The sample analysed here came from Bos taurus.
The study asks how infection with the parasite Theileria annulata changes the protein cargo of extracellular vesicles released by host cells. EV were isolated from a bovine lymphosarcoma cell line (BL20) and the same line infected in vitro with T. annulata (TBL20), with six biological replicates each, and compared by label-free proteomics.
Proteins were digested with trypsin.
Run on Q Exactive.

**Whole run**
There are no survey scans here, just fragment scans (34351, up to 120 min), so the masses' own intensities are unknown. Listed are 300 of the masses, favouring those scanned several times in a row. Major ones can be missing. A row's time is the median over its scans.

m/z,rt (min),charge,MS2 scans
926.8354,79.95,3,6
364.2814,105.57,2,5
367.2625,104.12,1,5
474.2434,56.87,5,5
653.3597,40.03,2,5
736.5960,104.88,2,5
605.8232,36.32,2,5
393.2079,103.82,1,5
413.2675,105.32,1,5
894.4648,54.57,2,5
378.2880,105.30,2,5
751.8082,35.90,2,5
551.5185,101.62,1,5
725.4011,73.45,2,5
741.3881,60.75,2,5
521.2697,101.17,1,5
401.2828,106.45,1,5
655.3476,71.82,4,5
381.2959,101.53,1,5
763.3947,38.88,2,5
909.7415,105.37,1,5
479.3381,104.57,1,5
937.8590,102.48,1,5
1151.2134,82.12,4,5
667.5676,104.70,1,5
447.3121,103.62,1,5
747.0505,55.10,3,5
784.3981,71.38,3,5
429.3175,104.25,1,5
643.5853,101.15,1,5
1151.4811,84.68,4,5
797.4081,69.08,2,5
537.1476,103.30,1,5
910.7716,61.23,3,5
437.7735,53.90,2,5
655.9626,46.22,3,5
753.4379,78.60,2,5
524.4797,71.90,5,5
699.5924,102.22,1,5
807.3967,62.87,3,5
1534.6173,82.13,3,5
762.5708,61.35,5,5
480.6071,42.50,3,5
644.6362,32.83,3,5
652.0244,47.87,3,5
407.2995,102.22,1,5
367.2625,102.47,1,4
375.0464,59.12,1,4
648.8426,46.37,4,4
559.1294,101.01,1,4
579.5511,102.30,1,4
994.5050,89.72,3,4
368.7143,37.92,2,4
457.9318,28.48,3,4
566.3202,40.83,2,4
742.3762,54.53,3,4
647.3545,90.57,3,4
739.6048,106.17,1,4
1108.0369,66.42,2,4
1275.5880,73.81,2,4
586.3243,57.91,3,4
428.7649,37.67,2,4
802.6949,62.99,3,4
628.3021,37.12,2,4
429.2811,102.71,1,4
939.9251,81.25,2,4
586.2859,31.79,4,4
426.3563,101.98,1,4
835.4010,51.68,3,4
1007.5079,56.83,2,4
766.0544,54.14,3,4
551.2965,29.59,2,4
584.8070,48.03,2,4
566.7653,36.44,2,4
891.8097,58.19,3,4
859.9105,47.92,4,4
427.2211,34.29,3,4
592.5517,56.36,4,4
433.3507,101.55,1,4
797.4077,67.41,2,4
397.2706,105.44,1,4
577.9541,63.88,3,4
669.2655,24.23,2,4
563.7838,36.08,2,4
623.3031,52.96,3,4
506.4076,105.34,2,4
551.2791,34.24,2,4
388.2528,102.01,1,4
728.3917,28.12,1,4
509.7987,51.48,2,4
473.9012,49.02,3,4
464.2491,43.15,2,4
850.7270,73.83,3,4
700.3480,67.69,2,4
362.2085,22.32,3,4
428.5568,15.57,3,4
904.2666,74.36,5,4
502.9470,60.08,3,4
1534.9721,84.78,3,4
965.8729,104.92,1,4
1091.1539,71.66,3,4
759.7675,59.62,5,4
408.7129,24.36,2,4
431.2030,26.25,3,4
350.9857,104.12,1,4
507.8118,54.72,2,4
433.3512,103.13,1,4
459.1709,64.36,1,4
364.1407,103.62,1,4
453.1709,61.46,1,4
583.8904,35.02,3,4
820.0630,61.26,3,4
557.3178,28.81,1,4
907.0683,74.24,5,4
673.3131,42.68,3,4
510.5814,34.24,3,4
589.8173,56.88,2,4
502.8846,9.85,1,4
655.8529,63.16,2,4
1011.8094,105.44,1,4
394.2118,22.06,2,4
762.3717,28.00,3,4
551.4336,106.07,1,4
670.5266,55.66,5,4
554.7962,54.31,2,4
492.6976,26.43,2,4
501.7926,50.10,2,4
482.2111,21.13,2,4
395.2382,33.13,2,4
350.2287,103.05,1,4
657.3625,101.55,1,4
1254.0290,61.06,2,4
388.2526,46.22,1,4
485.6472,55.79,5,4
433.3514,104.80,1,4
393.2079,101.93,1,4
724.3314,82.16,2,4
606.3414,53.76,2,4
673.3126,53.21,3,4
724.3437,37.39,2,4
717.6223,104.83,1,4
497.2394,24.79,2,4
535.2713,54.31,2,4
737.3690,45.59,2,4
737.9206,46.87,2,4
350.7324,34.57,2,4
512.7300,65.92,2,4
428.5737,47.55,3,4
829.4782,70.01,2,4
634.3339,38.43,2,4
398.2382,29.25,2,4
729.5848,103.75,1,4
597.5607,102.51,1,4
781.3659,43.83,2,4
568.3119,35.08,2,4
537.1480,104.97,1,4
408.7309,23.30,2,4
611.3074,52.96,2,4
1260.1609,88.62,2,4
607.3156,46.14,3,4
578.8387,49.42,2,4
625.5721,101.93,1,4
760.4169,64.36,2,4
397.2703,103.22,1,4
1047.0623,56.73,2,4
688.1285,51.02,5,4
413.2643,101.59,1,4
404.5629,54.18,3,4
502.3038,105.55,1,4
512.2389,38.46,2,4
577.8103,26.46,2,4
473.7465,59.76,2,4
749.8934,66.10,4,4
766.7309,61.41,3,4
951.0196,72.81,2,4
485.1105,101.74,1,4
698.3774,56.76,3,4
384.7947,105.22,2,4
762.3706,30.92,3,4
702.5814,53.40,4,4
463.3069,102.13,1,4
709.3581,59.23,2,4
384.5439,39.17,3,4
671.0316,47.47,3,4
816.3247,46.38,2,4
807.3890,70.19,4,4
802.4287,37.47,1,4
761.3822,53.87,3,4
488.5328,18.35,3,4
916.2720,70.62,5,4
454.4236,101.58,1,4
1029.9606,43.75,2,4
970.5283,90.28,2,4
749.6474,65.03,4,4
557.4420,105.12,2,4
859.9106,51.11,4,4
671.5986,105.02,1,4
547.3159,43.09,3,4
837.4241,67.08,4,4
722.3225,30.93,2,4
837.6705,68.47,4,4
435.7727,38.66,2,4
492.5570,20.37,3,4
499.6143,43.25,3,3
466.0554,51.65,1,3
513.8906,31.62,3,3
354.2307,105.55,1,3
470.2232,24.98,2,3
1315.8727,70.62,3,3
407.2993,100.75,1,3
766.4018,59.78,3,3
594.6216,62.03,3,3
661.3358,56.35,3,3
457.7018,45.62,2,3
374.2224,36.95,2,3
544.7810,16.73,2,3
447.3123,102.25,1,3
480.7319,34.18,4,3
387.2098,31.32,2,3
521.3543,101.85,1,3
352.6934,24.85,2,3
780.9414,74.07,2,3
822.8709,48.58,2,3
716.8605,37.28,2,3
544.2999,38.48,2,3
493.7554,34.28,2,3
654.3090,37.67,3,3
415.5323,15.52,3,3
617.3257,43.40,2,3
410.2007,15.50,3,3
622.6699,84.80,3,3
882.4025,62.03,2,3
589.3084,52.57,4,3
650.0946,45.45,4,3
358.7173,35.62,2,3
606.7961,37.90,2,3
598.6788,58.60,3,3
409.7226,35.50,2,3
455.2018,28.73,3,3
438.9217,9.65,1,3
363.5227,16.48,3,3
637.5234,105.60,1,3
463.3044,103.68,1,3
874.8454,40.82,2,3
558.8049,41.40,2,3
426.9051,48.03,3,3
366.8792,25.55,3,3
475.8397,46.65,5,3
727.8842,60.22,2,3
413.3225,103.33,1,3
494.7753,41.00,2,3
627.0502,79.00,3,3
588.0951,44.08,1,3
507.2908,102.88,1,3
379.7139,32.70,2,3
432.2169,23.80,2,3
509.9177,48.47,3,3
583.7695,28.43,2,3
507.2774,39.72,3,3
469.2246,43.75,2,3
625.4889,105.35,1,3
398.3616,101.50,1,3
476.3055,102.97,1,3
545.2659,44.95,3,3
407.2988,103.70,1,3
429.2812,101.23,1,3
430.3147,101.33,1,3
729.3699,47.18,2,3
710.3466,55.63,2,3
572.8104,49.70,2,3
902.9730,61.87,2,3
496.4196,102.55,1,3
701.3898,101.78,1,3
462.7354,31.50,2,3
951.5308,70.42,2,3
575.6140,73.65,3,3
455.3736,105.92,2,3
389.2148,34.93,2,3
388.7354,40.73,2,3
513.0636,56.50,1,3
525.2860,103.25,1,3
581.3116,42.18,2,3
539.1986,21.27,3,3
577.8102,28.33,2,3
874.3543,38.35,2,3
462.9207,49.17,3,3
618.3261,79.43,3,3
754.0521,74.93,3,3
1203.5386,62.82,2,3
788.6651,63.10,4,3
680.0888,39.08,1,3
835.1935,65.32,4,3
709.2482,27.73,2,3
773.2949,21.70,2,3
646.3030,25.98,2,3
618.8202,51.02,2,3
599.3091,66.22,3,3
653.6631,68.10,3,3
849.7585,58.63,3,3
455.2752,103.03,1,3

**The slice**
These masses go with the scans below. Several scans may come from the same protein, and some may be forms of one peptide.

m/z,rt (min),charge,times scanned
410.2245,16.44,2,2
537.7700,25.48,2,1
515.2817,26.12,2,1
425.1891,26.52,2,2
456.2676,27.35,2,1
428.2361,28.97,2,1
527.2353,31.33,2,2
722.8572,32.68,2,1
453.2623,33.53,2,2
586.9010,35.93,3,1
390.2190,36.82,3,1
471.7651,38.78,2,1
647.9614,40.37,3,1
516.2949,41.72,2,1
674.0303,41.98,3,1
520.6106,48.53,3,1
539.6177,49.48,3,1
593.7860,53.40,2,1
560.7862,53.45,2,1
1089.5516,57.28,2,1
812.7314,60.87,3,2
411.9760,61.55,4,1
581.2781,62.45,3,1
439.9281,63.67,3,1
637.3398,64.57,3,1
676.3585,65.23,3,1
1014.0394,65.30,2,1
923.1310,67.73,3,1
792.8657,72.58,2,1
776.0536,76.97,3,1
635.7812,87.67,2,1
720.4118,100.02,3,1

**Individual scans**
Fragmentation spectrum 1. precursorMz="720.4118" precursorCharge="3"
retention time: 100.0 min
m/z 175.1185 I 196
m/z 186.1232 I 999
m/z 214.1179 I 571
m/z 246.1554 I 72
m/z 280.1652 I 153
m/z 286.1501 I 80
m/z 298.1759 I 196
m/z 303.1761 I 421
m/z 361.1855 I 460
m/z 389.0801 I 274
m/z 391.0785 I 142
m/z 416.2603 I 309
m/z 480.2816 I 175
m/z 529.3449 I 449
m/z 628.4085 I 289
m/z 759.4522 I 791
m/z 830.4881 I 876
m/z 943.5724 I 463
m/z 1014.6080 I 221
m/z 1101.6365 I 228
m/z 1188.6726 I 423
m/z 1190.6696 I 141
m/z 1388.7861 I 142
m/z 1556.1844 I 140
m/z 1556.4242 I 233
Sequence: NVFISPLSISSALAMVLLGAR 99%
Assigned peaks: 175.1185: y1, 186.1232: a2, 214.1179: b2, 246.1554: y2, 280.1652: ISP-H2O internal, 286.1501: y3-NH3, 298.1759: ISP internal, 303.1761: y3, 361.1855: b3, 416.2603: y4, 529.3449: y5, 628.4085: y6, 759.4522: y7, 830.4881: y8, 943.5724: y9, 1014.6080: y10, 1101.6365: y11, 1188.6726: y12, 1388.7861: y14

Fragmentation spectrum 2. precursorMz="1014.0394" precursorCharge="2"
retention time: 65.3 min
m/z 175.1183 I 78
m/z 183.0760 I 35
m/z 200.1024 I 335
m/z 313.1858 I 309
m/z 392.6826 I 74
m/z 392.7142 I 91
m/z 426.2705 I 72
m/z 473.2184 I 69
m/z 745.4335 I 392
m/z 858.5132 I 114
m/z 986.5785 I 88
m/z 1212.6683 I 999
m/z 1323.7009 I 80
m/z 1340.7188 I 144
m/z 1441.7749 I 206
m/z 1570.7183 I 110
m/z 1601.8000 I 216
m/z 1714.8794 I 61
Sequence: AQLLC[Carbamidomethyl]TQPEQLPFNVIR 99%
Assigned peaks: 175.1183: y1, 183.0760: b2-NH3, 200.1024: b2, 313.1858: b3, 426.2705: b4, 745.4335: y6, 858.5132: y7, 986.5785: y8, 1212.6683: y10, 1323.7009: y11-NH3, 1340.7188: y11, 1441.7749: y12, 1601.8000: y13, 1714.8794: y14

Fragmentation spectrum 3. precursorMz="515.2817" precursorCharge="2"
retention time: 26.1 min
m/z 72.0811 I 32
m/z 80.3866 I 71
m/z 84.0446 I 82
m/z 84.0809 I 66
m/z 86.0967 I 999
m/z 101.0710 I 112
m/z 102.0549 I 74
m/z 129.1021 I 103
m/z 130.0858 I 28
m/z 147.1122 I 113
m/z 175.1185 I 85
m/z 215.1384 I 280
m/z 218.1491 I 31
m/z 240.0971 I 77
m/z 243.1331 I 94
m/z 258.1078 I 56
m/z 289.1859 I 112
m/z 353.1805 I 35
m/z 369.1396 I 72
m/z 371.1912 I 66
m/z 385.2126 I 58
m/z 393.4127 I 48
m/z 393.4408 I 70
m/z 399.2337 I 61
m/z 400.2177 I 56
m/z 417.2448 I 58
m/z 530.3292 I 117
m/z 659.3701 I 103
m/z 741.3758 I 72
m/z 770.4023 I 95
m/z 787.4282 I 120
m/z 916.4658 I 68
Sequence: IEQELQAAK 99%
Assigned peaks: 84.0446: Imm-E-H2O, 84.0809: Imm-K-NH3, 86.0967: Imm-L/I, 101.0710: Imm-Q, 102.0549: Imm-E, 129.1021: y1-H2O, 130.0858: y1-NH3, 147.1122: y1, 215.1384: a2, 218.1491: y2, 240.0971: EQ-H2O internal, 243.1331: b2, 258.1078: EQ internal, 289.1859: y3, 353.1805: b3-H2O, 371.1912: b3, 385.2126: y7-H2O++, 399.2337: y4-H2O, 400.2177: y4-NH3, 417.2448: y4, 530.3292: y5, 659.3701: y6, 741.3758: b6, 770.4023: y7-NH3, 787.4282: y7, 916.4658: y8

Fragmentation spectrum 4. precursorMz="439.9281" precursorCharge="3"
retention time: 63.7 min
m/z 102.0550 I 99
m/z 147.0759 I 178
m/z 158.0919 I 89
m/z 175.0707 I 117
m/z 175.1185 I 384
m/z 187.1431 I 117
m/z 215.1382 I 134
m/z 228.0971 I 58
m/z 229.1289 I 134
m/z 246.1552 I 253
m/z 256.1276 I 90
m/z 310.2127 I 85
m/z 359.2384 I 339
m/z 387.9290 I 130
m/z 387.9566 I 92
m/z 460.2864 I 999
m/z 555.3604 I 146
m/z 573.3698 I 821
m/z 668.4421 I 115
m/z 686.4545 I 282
Sequence: SSVGTSLLLTLAR 99%
Assigned peaks: 147.0759: a2, 158.0919: y1-NH3, 175.0707: b2, 175.1185: y1, 187.1431: LT-CO internal, 215.1382: LT internal, 229.1289: y2-NH3, 246.1552: y2, 256.1276: b3-H2O, 359.2384: y3, 460.2864: y4, 555.3604: y5-H2O, 573.3698: y5, 668.4421: y6-H2O, 686.4545: y6

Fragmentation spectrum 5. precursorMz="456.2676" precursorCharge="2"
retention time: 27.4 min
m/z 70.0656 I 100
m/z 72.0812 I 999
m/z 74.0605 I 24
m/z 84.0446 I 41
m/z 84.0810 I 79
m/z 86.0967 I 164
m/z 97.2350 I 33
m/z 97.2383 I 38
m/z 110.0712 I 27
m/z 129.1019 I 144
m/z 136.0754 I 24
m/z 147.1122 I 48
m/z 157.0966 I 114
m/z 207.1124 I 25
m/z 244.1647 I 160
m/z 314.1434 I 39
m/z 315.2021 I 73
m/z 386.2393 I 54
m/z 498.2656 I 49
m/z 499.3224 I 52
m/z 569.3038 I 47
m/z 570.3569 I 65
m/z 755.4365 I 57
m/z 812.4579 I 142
Sequence: VGGGAALAAPK 99%
Assigned peaks: 70.0656: Imm-P, 72.0812: Imm-V, 84.0810: Imm-K-NH3, 86.0967: Imm-L/I, 129.1019: a2, 147.1122: y1, 157.0966: b2, 244.1647: y2, 315.2021: y3, 386.2393: y4, 499.3224: y5, 570.3569: y6, 755.4365: y9, 812.4579: y10

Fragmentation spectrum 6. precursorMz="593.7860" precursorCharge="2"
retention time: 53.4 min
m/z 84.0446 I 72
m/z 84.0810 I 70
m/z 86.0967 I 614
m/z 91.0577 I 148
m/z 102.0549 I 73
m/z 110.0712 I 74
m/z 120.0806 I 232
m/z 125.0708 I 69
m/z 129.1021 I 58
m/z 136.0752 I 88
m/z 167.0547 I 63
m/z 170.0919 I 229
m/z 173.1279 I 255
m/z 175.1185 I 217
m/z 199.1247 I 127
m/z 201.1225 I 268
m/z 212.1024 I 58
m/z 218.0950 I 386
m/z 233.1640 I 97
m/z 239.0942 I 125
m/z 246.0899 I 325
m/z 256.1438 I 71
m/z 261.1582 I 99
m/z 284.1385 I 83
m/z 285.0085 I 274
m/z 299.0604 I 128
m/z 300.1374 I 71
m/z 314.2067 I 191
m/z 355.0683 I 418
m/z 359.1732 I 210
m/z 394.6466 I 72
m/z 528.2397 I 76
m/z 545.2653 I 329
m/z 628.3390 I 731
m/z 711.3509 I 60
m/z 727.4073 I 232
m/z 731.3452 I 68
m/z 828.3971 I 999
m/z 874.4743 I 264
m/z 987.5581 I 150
Sequence: NMIPWPASDR 99%
Assigned peaks: 86.0967: Imm-L/I, 175.1185: y1, 218.0950: a2, 246.0899: b2, 359.1732: b3, 528.2397: y5-NH3, 545.2653: y5, 731.3452: y6, 828.3971: y7
Probable second peptide in the scan: SILFVPTSAPR (2+), giving 201.1225: b2, 314.2067: b3, 628.3390: y6, 727.4073: y7, 874.4743: y8, 987.5581: y9

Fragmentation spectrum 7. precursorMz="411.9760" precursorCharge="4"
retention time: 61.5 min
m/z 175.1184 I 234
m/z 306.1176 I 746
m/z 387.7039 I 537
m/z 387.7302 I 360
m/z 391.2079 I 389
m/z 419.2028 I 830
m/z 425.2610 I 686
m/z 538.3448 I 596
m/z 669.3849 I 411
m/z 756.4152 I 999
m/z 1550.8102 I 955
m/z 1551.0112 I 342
Sequence: EGHLPEILSMIHIR 90%
Assigned peaks: 175.1184: y1, 306.1176: b3-H2O, 419.2028: b4-H2O, 425.2610: y3, 538.3448: y4, 669.3849: y5, 756.4152: y6

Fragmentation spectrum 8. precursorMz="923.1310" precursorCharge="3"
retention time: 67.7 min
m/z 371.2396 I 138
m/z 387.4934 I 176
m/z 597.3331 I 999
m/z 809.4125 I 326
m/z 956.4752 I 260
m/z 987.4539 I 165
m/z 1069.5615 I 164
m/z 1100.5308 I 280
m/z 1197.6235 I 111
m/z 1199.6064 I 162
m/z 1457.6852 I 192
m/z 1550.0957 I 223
Sequence: AVVSGDHSAYLVEEIQLFPDPEPVR 90%
Assigned peaks: 371.2396: y3, 597.3331: y5, 809.4125: y7, 956.4752: y8, 987.4539: b10, 1069.5615: y9, 1100.5308: b11, 1197.6235: y10, 1199.6064: b12, 1457.6852: b14

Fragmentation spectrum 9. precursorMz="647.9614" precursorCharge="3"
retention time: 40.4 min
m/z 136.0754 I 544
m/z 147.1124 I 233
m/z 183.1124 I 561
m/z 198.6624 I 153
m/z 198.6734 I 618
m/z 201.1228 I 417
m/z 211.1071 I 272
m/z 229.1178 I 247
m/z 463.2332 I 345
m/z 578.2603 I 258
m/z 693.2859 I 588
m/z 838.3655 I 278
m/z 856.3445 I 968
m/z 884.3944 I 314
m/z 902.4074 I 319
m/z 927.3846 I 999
Sequence: EKETEDGIIAYDDC[Carbamidomethyl]GVK 90%
Assigned peaks: 136.0754: Imm-Y, 147.1124: y1, 463.2332: y4, 578.2603: y5, 693.2859: y6, 856.3445: y7, 884.3944: b8-H2O, 902.4074: b8, 927.3846: y8

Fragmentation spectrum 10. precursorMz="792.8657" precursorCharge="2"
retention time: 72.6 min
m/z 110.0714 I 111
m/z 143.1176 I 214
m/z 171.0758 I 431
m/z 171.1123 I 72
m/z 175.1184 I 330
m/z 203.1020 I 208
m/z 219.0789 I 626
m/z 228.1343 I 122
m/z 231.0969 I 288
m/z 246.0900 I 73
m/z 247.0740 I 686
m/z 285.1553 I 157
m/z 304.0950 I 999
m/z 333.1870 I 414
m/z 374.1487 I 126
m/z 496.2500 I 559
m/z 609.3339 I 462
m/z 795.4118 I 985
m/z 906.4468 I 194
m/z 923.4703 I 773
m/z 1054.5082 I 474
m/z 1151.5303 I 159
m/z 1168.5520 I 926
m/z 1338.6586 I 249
Sequence: DMGLNMQWLYSAR 99%
Assigned peaks: 143.1176: GL-CO internal, 171.1123: GL internal, 175.1184: y1, 219.0789: a2, 228.1343: LN internal, 246.0900: NM internal, 247.0740: b2, 285.1553: GLN internal, 304.0950: b3, 333.1870: y3, 374.1487: NMQ internal, 496.2500: y4, 609.3339: y5, 795.4118: y6, 906.4468: y7-NH3, 923.4703: y7, 1054.5082: y8, 1151.5303: y9-NH3, 1168.5520: y9, 1338.6586: y11

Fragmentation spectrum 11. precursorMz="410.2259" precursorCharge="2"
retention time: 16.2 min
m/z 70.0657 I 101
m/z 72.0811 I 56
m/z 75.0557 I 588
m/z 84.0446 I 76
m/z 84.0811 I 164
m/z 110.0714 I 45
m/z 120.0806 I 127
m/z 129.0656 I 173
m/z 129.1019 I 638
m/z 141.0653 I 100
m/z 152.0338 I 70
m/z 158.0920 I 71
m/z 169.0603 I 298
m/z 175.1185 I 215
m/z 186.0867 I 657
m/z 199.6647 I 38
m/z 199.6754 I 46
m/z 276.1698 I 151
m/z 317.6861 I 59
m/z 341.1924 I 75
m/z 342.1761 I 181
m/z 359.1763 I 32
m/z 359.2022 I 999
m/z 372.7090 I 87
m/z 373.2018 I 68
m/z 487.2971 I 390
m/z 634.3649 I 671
Sequence: GQFKPSR 98%
Assigned peaks: 70.0657: Imm-P, 84.0446: Imm-Q-NH3, 84.0811: Imm-K-NH3, 120.0806: Imm-F, 158.0920: a2, 169.0603: b2-NH3, 175.1185: y1, 186.0867: b2, 276.1698: FK internal, 317.6861: y5++, 341.1924: y3-H2O, 342.1761: y3-NH3, 359.2022: y3, 372.7090: y6-H2O++, 373.2018: y6-NH3++, 487.2971: y4, 634.3649: y5

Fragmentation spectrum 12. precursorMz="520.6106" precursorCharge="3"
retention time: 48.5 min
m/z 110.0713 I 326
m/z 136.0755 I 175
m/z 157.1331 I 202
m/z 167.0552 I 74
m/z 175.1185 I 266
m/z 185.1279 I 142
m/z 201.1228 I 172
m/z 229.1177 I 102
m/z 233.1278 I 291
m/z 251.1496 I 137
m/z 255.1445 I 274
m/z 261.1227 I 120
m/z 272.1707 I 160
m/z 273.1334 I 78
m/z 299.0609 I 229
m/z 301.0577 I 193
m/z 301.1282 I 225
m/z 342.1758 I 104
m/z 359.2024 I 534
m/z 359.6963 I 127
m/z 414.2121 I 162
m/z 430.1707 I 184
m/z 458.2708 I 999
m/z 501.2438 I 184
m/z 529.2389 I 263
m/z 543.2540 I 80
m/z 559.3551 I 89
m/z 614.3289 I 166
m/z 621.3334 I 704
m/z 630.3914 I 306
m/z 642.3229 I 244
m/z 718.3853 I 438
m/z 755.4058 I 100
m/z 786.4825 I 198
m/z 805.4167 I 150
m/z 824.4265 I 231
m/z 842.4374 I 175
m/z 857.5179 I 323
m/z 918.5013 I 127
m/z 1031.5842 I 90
Sequence: VEYHLLSPYVSPR 99%
Assigned peaks: 110.0713: Imm-H, 136.0755: Imm-Y, 175.1185: y1, 201.1228: a2, 229.1177: b2, 233.1278: PY-CO internal, 251.1496: HL internal, 255.1445: y2-NH3, 261.1227: PY internal, 272.1707: y2, 273.1334: YH-CO internal, 301.1282: YH internal, 342.1758: y3-NH3, 359.2024: y3, 359.6963: y6++, 414.2121: YHL internal, 430.1707: EYH internal, 458.2708: y4, 501.2438: a4, 529.2389: b4, 543.2540: EYHL internal, 614.3289: a5, 621.3334: y5, 642.3229: b5, 718.3853: y6, 755.4058: b6, 805.4167: y7, 824.4265: b7-H2O, 842.4374: b7, 918.5013: y8, 1031.5842: y9
Probable second peptide in the scan: ALAGVATVLAR (2+), giving 185.1279: b2, 559.3551: y5, 630.3914: y6, 786.4825: y8, 857.5179: y9

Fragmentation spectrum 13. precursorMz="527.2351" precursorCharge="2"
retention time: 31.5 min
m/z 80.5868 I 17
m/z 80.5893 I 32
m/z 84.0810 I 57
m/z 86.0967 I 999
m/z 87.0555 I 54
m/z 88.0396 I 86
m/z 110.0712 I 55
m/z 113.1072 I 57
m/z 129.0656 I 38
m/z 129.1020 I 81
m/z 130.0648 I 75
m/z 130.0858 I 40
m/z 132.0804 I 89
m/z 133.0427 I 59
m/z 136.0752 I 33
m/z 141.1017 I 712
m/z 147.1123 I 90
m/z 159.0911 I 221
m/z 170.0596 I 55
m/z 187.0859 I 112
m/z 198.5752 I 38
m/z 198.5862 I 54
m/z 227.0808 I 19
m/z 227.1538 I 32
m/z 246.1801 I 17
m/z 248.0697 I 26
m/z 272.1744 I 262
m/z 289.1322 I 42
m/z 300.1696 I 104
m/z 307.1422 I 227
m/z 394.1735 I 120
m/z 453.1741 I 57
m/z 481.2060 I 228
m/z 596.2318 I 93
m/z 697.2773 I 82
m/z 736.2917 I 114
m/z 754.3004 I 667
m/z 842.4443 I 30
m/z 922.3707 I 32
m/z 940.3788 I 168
Sequence: IWGTDSSC[Carbamidomethyl]K 99%
Assigned peaks: 84.0810: Imm-K-NH3, 86.0967: Imm-L/I, 88.0396: Imm-D, 129.1020: y1-H2O, 130.0858: y1-NH3, 133.0427: Imm-C(cam), 147.1123: y1, 159.0911: Imm-W, 248.0697: SC[Carbamidomethyl] internal, 272.1744: a2, 289.1322: y2-H2O, 300.1696: b2, 307.1422: y2, 394.1735: y3, 481.2060: y4, 596.2318: y5, 697.2773: y6, 736.2917: y7-H2O, 754.3004: y7, 922.3707: y8-H2O, 940.3788: y8

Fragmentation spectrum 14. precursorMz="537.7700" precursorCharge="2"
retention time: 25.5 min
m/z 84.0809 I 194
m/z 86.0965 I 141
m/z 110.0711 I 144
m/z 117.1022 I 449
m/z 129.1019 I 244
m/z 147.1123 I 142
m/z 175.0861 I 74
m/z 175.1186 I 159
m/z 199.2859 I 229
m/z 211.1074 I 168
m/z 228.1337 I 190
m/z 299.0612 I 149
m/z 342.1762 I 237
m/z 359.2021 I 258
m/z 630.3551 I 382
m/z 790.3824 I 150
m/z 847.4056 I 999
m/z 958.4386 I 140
Sequence: VQGC[Carbamidomethyl]GTLPSR 99%
Assigned peaks: 86.0965: Imm-L/I, 175.1186: y1, 211.1074: b2-NH3, 228.1337: b2, 342.1762: y3-NH3, 359.2021: y3, 630.3551: y6, 790.3824: y7, 847.4056: y8, 958.4386: y9-NH3

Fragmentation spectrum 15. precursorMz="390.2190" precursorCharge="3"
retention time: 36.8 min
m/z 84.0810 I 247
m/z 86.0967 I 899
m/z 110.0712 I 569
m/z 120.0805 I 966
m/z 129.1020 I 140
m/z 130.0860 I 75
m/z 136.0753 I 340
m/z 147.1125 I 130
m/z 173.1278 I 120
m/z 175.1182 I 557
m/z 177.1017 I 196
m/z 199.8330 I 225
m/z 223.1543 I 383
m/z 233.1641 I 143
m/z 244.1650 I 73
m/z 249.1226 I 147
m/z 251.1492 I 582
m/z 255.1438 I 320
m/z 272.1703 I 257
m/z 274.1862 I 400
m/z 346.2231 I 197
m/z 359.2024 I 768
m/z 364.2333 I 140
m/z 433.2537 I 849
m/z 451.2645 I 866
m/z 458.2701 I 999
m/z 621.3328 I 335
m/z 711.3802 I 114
Relative to scan 12, the neutral mass is about 391.17 Da lighter. Shared peaks include scan 12's y1, y2, y3, y4 and y5. Moved by the same mass: that scan's b5 to 251.1492 (b2 here), b6 to 364.2333 (b3 here), b7 to 451.2645 (b4 here).
Sequence: HLLSPYVSPR 99%
Assigned peaks: 86.0967: Imm-L/I, 110.0712: Imm-H, 136.0753: Imm-Y, 175.1182: y1, 223.1543: a2, 251.1492: b2, 255.1438: y2-NH3, 272.1703: y2, 346.2231: b3-H2O, 359.2024: y3, 364.2333: b3, 433.2537: b4-H2O, 451.2645: b4, 458.2701: y4, 621.3328: y5, 711.3802: b6

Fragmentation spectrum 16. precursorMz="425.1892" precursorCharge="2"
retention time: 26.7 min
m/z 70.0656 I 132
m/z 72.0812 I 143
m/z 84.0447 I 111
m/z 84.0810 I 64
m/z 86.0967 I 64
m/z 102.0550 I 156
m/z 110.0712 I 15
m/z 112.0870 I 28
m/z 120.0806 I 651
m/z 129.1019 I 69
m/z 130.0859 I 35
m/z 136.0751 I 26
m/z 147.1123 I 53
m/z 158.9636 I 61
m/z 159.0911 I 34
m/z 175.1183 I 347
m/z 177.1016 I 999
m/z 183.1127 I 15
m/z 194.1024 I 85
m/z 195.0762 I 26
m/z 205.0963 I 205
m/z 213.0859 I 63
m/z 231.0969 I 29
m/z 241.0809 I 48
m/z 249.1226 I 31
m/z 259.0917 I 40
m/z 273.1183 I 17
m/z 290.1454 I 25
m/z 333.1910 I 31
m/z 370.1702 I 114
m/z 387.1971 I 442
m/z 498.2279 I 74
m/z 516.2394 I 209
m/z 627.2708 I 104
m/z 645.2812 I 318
Sequence: GFEEPDR 99%
Assigned peaks: 70.0656: Imm-P, 84.0447: Imm-E-H2O, 102.0550: Imm-E, 112.0870: Imm-R-NH3, 120.0806: Imm-F, 175.1183: y1, 177.1016: a2, 205.0963: b2, 213.0859: PD internal, 231.0969: EE-CO internal, 241.0809: EE-H2O internal, 259.0917: EE internal, 273.1183: y2-NH3, 290.1454: y2, 370.1702: y3-NH3, 387.1971: y3, 498.2279: y4-H2O, 516.2394: y4, 627.2708: y5-H2O, 645.2812: y5

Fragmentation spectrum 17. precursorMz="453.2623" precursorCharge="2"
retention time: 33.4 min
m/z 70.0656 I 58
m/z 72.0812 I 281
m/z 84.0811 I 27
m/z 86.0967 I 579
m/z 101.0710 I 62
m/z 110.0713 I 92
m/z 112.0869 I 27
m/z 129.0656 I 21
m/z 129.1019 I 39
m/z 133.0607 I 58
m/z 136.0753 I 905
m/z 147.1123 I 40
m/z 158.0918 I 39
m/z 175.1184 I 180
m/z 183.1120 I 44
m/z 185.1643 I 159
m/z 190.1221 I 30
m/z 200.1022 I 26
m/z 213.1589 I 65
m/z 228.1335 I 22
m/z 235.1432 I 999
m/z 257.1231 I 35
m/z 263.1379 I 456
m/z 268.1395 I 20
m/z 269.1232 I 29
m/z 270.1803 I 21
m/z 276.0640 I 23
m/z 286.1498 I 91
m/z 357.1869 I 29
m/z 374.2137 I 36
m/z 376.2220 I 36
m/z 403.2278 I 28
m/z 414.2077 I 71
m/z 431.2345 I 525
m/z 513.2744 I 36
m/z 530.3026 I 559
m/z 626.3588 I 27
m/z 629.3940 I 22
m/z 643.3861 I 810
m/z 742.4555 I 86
Sequence: YVIVGAQR 99%
Assigned peaks: 72.0812: Imm-V, 86.0967: Imm-L/I, 101.0710: Imm-Q, 112.0869: Imm-R-NH3, 129.0656: GA internal, 136.0753: Imm-Y, 158.0918: y1-NH3, 175.1184: y1, 185.1643: VI-CO internal, 200.1022: AQ internal, 213.1589: VI internal, 228.1335: VGA internal, 235.1432: a2, 257.1231: GAQ internal, 263.1379: b2, 270.1803: IVG internal, 286.1498: y2-NH3, 357.1869: y3-NH3, 374.2137: y3, 376.2220: b3, 414.2077: y4-NH3, 431.2345: y4, 513.2744: y5-NH3, 530.3026: y5, 626.3588: y6-NH3, 643.3861: y6, 742.4555: y7

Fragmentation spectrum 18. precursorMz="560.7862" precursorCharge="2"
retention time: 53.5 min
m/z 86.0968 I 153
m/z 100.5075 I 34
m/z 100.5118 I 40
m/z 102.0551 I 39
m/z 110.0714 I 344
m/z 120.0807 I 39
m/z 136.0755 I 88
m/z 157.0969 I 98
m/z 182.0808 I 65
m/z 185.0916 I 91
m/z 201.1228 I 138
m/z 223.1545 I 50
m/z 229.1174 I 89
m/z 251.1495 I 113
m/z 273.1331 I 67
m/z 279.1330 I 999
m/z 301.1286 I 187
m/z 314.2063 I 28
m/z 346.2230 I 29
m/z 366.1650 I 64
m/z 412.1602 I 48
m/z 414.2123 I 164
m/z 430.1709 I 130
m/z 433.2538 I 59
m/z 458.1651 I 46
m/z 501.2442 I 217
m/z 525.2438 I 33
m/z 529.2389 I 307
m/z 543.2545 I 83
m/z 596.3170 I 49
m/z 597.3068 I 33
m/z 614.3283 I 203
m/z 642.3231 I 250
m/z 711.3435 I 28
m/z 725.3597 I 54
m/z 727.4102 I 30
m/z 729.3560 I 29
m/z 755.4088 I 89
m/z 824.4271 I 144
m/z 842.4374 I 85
Against scan 12, the neutral mass is about 439.25 Da lighter. Shared peaks include scan 12's b2, b4, b5, b6 and b7. Shifted by that mass: that scan's y5 to 182.0808 (y1 here), y6 to 279.1330 (y2 here), y7 to 366.1650 (y3 here).
Sequence: VEYHLLSPY 99%
Assigned peaks: 86.0968: Imm-L/I, 102.0551: Imm-E, 110.0714: Imm-H, 136.0755: Imm-Y, 157.0969: SP-CO internal, 182.0808: y1, 185.0916: SP internal, 201.1228: a2, 223.1545: HL-CO internal, 229.1174: b2, 251.1495: HL internal, 273.1331: YH-CO internal, 279.1330: y2, 301.1286: YH internal, 314.2063: LLS internal, 366.1650: y3, 412.1602: EYH-H2O internal, 414.2123: YHL internal, 430.1709: EYH internal, 501.2442: a4, 529.2389: b4, 543.2545: EYHL internal, 614.3283: a5, 642.3231: b5, 727.4102: a6, 755.4088: b6, 824.4271: b7-H2O, 842.4374: b7

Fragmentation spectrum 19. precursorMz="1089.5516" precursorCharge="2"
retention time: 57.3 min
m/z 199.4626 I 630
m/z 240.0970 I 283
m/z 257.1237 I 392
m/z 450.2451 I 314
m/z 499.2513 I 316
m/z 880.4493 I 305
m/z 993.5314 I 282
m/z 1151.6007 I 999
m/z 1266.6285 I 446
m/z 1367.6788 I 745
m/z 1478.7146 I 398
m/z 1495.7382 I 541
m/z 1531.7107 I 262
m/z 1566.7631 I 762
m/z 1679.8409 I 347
Sequence: LEQQLAQTDGTLSTLEFQR 99%
Assigned peaks: 257.1237: QQ internal, 450.2451: y3, 499.2513: b4, 880.4493: y7, 993.5314: y8, 1151.6007: y10, 1266.6285: y11, 1367.6788: y12, 1478.7146: y13-NH3, 1495.7382: y13, 1566.7631: y14, 1679.8409: y15

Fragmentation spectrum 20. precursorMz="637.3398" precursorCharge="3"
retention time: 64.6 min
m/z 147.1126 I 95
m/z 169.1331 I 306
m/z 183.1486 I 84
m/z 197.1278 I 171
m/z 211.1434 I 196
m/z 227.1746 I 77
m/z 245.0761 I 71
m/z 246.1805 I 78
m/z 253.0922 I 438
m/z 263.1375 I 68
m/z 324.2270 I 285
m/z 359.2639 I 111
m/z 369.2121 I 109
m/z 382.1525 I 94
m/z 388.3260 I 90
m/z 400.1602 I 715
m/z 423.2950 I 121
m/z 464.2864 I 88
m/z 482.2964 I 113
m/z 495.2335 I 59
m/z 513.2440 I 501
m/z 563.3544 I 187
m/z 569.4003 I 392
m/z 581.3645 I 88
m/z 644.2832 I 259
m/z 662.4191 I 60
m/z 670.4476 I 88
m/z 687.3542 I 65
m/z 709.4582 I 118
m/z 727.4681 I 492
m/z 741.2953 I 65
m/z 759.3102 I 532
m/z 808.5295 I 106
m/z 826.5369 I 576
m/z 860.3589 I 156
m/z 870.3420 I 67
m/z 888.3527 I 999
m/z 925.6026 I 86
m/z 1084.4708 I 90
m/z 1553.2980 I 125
Sequence: DHFLMDEPVVGTPLLVK 99%
Assigned peaks: 147.1126: y1, 169.1331: PV-CO internal, 183.1486: PL-CO internal, 197.1278: PV internal, 211.1434: PL internal, 227.1746: LL internal, 245.0761: DE internal, 246.1805: y2, 253.0922: b2, 324.2270: PLL internal, 359.2639: y3, 369.2121: GTPL internal, 382.1525: b3-H2O, 400.1602: b3, 423.2950: PLLV internal, 495.2335: b4-H2O, 513.2440: b4, 569.4003: y5, 644.2832: b5, 670.4476: y6, 709.4582: y7-H2O, 727.4681: y7, 741.2953: b6-H2O, 759.3102: b6, 808.5295: y8-H2O, 826.5369: y8, 860.3589: a7, 870.3420: b7-H2O, 888.3527: b7, 925.6026: y9, 1084.4708: b9

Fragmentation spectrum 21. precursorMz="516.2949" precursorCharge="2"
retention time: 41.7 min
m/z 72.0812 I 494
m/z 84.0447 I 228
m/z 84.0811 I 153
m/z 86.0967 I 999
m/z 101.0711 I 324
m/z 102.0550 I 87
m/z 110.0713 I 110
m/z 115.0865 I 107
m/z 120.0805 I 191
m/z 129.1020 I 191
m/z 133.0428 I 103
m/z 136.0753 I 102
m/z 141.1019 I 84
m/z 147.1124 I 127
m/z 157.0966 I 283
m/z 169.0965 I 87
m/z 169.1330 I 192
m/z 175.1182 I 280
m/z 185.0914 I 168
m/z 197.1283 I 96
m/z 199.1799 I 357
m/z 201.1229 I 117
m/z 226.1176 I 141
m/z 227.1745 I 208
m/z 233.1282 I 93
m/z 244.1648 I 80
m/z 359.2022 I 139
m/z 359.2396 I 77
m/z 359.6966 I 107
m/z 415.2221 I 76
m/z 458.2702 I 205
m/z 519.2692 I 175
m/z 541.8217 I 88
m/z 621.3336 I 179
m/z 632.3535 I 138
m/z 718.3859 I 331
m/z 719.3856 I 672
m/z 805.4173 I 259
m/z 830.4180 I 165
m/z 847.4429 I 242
Relative to scan 15, this peptide measures about 137.06 Da lighter. Recurring here: that scan's y1, y3, y4 and y5. Shifted by that mass: scan 15's b3 to 227.1745 (b2 here).
Sequence: LLSPYVSPR 99%
Assigned peaks: 72.0812: Imm-V, 86.0967: Imm-L/I, 136.0753: Imm-Y, 157.0966: SP-CO internal, 175.1182: y1, 185.0914: SP internal, 199.1799: a2, 201.1229: LS internal, 227.1745: b2, 359.2022: y3, 359.6966: y6++, 458.2702: y4, 621.3336: y5, 718.3859: y6, 805.4173: y7

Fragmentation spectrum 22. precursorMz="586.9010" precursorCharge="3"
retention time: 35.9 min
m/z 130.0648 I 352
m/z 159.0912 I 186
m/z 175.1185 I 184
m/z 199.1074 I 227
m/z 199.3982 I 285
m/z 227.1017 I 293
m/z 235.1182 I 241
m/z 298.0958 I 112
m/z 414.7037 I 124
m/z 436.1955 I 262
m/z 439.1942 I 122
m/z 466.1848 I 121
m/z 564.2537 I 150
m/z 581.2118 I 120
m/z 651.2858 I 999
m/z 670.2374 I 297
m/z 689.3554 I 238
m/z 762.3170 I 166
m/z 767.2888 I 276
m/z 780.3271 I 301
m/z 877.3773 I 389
Sequence: DPHC[Carbamidomethyl]AWDPESQTC[Carbamidomethyl]R 99%
Assigned peaks: 159.0912: Imm-W, 175.1185: y1, 199.1074: PE-CO internal, 227.1017: PE internal, 235.1182: PH internal, 298.0958: HC[Carbamidomethyl] internal, 436.1955: y3, 439.1942: y7++, 466.1848: PHC[Carbamidomethyl]A internal, 564.2537: y4, 581.2118: b5, 651.2858: y5, 762.3170: y6-H2O, 767.2888: b6, 780.3271: y6, 877.3773: y7

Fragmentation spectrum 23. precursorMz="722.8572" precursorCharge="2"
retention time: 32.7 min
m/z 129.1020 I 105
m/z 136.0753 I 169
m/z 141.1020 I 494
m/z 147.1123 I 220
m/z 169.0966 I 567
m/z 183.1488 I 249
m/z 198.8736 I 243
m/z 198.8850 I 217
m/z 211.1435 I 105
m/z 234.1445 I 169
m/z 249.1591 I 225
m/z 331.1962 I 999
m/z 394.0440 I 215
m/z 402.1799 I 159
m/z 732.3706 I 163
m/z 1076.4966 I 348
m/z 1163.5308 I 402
Sequence: APLSSEQC[Carbamidomethyl]LQPSK 99%
Assigned peaks: 129.1020: y1-H2O, 141.1020: a2, 147.1123: y1, 169.0966: b2, 183.1488: PL-CO internal, 211.1435: PL internal, 234.1445: y2, 331.1962: y3, 402.1799: QC[Carbamidomethyl]L internal, 732.3706: y6, 1076.4966: y9, 1163.5308: y10

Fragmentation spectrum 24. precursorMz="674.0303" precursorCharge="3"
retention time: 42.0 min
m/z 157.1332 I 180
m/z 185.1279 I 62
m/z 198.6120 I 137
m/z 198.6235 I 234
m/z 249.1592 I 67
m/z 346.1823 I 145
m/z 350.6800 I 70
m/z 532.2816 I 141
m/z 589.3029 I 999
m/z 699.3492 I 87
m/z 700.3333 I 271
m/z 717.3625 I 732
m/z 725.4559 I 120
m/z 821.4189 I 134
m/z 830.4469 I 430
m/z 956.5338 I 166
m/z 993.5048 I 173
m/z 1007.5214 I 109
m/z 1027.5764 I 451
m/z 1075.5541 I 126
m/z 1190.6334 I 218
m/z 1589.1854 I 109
Sequence: KPVVSTISSGAYLQGSVNGR 90%
Assigned peaks: 346.1823: y3, 532.2816: y5, 589.3029: y6, 699.3492: y7-H2O, 700.3333: y7-NH3, 717.3625: y7, 725.4559: b7, 830.4469: y8, 956.5338: b10, 993.5048: y9, 1027.5764: b11, 1190.6334: b12

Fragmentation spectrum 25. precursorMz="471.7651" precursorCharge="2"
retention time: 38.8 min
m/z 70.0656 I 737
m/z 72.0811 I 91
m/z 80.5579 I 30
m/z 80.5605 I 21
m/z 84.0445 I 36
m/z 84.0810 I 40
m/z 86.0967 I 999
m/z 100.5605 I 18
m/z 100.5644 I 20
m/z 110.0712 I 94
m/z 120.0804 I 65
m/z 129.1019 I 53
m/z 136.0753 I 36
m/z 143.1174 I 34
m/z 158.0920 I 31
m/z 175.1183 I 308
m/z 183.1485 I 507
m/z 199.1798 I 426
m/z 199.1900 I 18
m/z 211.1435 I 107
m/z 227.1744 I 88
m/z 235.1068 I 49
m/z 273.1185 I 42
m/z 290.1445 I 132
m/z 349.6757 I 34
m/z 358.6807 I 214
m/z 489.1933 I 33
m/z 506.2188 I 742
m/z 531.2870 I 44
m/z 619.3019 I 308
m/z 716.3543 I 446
Sequence: LLPISEDR 99%
Assigned peaks: 70.0656: Imm-P, 84.0445: Imm-E-H2O, 86.0967: Imm-L/I, 158.0920: y1-NH3, 175.1183: y1, 183.1485: LP-CO internal, 199.1798: a2, 211.1435: LP internal, 227.1744: b2, 273.1185: y2-NH3, 290.1445: y2, 349.6757: y6-H2O++, 358.6807: y6++, 489.1933: y4-NH3, 506.2188: y4, 619.3019: y5, 716.3543: y6

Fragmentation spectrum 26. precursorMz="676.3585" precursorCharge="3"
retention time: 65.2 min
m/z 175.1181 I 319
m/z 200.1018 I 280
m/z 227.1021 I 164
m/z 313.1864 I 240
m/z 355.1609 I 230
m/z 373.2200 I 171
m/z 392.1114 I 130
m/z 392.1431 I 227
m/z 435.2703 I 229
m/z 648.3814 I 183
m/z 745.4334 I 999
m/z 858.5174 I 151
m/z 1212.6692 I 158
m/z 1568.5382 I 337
The same neutral mass as scan 2, in a different charge state and at about the same time. Recurring here: scan 2's b2, b3, y1, y6, y7 and y10.
Sequence: AQLLC[Carbamidomethyl]TQPEQLPFNVIR 90%
Assigned peaks: 175.1181: y1, 200.1018: b2, 227.1021: PE internal, 313.1864: b3, 355.1609: QPE internal, 373.2200: y6++, 648.3814: y5, 745.4334: y6, 858.5174: y7, 1212.6692: y10

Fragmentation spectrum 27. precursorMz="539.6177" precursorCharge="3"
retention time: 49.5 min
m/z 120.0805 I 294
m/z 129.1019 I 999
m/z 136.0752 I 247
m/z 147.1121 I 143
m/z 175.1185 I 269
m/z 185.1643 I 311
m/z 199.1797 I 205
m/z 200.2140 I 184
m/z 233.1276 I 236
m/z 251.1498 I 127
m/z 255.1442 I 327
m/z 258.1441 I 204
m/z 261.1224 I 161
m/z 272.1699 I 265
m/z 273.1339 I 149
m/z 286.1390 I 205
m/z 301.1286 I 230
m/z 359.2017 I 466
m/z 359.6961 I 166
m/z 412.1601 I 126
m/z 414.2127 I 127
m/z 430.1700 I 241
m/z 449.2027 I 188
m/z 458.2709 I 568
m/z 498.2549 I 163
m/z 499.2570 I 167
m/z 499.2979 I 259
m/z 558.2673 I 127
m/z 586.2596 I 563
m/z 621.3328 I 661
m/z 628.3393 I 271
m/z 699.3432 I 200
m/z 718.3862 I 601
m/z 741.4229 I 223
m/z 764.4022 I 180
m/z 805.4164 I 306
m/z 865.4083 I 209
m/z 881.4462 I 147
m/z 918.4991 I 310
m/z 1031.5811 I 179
Against scan 12, the neutral mass is about 57.02 Da heavier. Recurring here: scan 12's y3, y4, y5, y6, y6++, y7, y8 and y9. Moved by the same mass: that scan's b2 to 286.1390, b4 to 586.2596, b5 to 699.3432.
Sequence: [Carbamidomethyl]-VEYHLLSPYVSPR 75%
Assigned peaks: 129.1019: a1, 136.0752: Imm-Y, 175.1185: y1, 233.1276: PY-CO internal, 251.1498: HL internal, 255.1442: y2-NH3, 258.1441: a2, 261.1224: PY internal, 272.1699: y2, 273.1339: YH-CO internal, 286.1390: b2, 301.1286: YH internal, 359.2017: y3, 359.6961: y6++, 412.1601: EYH-H2O internal, 414.2127: YHL internal, 430.1700: EYH internal, 449.2027: b3, 458.2709: y4, 558.2673: a4, 586.2596: b4, 621.3328: y5, 699.3432: b5, 718.3862: y6, 805.4164: y7, 881.4462: b7-H2O, 918.4991: y8, 1031.5811: y9

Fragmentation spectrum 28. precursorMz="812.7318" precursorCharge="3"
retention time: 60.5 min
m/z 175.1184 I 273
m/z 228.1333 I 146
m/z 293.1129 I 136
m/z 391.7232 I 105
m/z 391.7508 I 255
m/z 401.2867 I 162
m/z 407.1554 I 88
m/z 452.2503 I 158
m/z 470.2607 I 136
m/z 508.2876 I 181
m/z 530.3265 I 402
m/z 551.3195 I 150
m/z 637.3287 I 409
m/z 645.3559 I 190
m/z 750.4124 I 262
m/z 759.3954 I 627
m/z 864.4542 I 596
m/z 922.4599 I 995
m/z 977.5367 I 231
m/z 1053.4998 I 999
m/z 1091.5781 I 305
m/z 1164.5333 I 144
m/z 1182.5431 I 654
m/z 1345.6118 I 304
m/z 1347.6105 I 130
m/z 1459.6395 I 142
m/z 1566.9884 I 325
Sequence: LTHGVELNLNYEMYNDEILR 99%
Assigned peaks: 175.1184: y1, 228.1333: LN internal, 293.1129: YE internal, 401.2867: y3, 407.1554: NYE internal, 470.2607: ELNL internal, 508.2876: b5, 530.3265: y4, 637.3287: b6, 645.3559: y5, 750.4124: b7, 759.3954: y6, 864.4542: b8, 922.4599: y7, 977.5367: b9, 1053.4998: y8, 1091.5781: b10, 1164.5333: y9-H2O, 1182.5431: y9, 1345.6118: y10, 1459.6395: y11

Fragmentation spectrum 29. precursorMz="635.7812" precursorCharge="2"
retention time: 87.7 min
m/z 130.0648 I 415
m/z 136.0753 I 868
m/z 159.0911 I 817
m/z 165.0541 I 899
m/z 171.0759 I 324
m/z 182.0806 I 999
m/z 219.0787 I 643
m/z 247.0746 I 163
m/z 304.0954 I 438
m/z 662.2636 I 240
Relative to scan 10, this peptide measures about 314.17 Da lighter. The peaks in common include that scan's b2 and b3. Moved by the same mass: that scan's y4 to 182.0806 (y1 here).
Sequence: DMGLNMQWLY 90%
Assigned peaks: 136.0753: Imm-Y, 159.0911: Imm-W, 182.0806: y1, 219.0787: a2, 247.0746: b2, 304.0954: b3, 662.2636: b6

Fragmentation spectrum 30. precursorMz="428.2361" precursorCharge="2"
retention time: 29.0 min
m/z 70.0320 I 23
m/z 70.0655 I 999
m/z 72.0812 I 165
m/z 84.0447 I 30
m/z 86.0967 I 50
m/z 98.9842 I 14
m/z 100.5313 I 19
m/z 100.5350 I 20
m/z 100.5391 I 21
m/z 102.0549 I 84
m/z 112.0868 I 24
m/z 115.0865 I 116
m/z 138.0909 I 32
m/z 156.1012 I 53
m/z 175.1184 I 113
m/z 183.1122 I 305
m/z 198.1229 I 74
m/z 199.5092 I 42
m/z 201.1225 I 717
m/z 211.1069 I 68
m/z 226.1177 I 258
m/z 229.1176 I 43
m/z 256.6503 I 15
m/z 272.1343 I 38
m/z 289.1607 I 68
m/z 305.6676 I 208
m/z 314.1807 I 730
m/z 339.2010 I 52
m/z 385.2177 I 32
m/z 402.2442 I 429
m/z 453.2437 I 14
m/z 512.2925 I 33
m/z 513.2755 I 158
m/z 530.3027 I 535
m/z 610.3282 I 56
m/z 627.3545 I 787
Sequence: EVPQLNR 99%
Assigned peaks: 70.0655: Imm-P, 72.0812: Imm-V, 84.0447: Imm-E-H2O, 86.0967: Imm-L/I, 102.0549: a1, 112.0868: Imm-R-NH3, 175.1184: y1, 198.1229: PQ-CO internal, 201.1225: a2, 211.1069: b2-H2O, 226.1177: PQ internal, 229.1176: b2, 272.1343: y2-NH3, 289.1607: y2, 305.6676: y5-NH3++, 314.1807: y5++, 339.2010: PQL internal, 385.2177: y3-NH3, 402.2442: y3, 453.2437: PQLN internal, 512.2925: y4-H2O, 513.2755: y4-NH3, 530.3027: y4, 610.3282: y5-NH3, 627.3545: y5

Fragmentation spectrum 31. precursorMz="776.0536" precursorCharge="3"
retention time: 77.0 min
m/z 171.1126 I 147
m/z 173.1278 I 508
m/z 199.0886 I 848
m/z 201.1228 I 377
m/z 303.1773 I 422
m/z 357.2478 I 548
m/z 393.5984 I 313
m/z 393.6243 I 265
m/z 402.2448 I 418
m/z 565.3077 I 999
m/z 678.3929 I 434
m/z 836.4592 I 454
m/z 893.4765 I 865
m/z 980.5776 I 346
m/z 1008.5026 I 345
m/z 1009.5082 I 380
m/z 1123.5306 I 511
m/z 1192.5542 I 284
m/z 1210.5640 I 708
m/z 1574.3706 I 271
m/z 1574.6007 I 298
Sequence: GLQDFDTLLLSDDGGTLYVGAR 90%
Assigned peaks: 171.1126: b2, 173.1278: LS-CO internal, 201.1228: LS internal, 303.1773: y3, 402.2448: y4, 565.3077: y5, 678.3929: y6, 836.4592: y8, 893.4765: y9, 1008.5026: y10, 1009.5082: y10 isotope, 1123.5306: y11, 1192.5542: y12-H2O, 1210.5640: y12

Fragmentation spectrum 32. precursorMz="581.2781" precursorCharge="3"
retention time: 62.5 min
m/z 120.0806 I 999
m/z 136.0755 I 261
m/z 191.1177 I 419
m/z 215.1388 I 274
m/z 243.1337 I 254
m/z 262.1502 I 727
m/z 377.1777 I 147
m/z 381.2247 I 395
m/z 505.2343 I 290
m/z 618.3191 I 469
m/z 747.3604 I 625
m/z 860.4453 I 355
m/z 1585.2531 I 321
Sequence: AFSPAC[Carbamidomethyl]TFIELQDSR 90%
Assigned peaks: 120.0806: Imm-F, 191.1177: a2, 215.1388: IE-CO internal, 243.1337: IE internal, 262.1502: y2, 377.1777: y3, 505.2343: y4, 618.3191: y5, 747.3604: y6, 860.4453: y7

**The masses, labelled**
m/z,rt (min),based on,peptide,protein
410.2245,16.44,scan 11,GQFKPSR,TFRC
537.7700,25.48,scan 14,VQGC[Carbamidomethyl]GTLPSR,SEMA4A
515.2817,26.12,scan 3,IEQELQAAK,CHMP4A
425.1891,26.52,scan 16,GFEEPDR,TFRC
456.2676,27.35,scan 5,VGGGAALAAPK,SEMA4A
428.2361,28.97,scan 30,EVPQLNR,TFRC
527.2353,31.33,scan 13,IWGTDSSC[Carbamidomethyl]K,TFRC
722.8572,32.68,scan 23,APLSSEQC[Carbamidomethyl]LQPSK,SEMA4A
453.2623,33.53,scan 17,YVIVGAQR,TFRC
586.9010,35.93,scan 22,DPHC[Carbamidomethyl]AWDPESQTC[Carbamidomethyl]R,SEMA4A
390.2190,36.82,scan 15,HLLSPYVSPR,TFRC
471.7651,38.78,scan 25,LLPISEDR,SEMA4A
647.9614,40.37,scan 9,EKETEDGIIAYDDC[Carbamidomethyl]GVK,CSDE1
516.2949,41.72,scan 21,LLSPYVSPR,TFRC
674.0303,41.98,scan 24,KPVVSTISSGAYLQGSVNGR,SLC7A11
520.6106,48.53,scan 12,VEYHLLSPYVSPR,TFRC
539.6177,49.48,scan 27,[Carbamidomethyl]-VEYHLLSPYVSPR (uncertain),"TFRC, if the peptide is right"
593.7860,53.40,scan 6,NMIPWPASDR,SEMA4A
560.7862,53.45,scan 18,VEYHLLSPY,TFRC
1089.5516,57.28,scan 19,LEQQLAQTDGTLSTLEFQR,CHMP4A
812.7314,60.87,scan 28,LTHGVELNLNYEMYNDEILR,TFRC
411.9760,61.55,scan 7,EGHLPEILSMIHIR,SLC7A11
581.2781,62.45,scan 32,AFSPAC[Carbamidomethyl]TFIELQDSR,SEMA4A
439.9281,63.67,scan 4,SSVGTSLLLTLAR,TFRC
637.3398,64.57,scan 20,DHFLMDEPVVGTPLLVK,SEMA4A
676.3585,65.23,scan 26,AQLLC[Carbamidomethyl]TQPEQLPFNVIR,SEMA4A
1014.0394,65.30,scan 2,AQLLC[Carbamidomethyl]TQPEQLPFNVIR,SEMA4A
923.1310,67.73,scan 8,AVVSGDHSAYLVEEIQLFPDPEPVR,SEMA4A
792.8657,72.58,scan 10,DMGLNMQWLYSAR,TFRC
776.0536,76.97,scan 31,GLQDFDTLLLSDDGGTLYVGAR,SEMA4A
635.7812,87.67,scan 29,DMGLNMQWLY,TFRC
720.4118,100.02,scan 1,NVFISPLSISSALAMVLLGAR,SERPINB6

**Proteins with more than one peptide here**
- Scans 2, 5, 6, 8, 14, 20, 22, 23, 25, 26, 31 and 32: 11 peptides of Semaphorin-4A (SEMA4A, Q5EA85). These scans cover residues 61-82, 100-109, 147-169, 290-306, 395-411, 447-471, 512-525, 669-679, 717-726 and 729-741 of its 762 residues.
- Scans 3 and 19: 2 peptides of Charged multivesicular body protein 4a (CHMP4A, A2VDY3). These scans cover residues 44-52 and 72-90 of its 222 residues.
- Scans 4, 10, 11, 12, 13, 15, 16, 17, 18, 21, 28, 29 and 30: 13 peptides of Transferrin receptor protein 1 (TFRC, A0AAA9U1C1). These scans cover residues 402-410, 441-455, 465-477, 486-492, 625-631, 647-666, 680-692 and 727-739 of its 806 residues. Scan 27 may belong here too.
- Scans 7 and 24: 2 peptides of Cystine/glutamate transporter (SLC7A11, G3N179). These scans cover residues 4-23 and 348-361 of its 503 residues.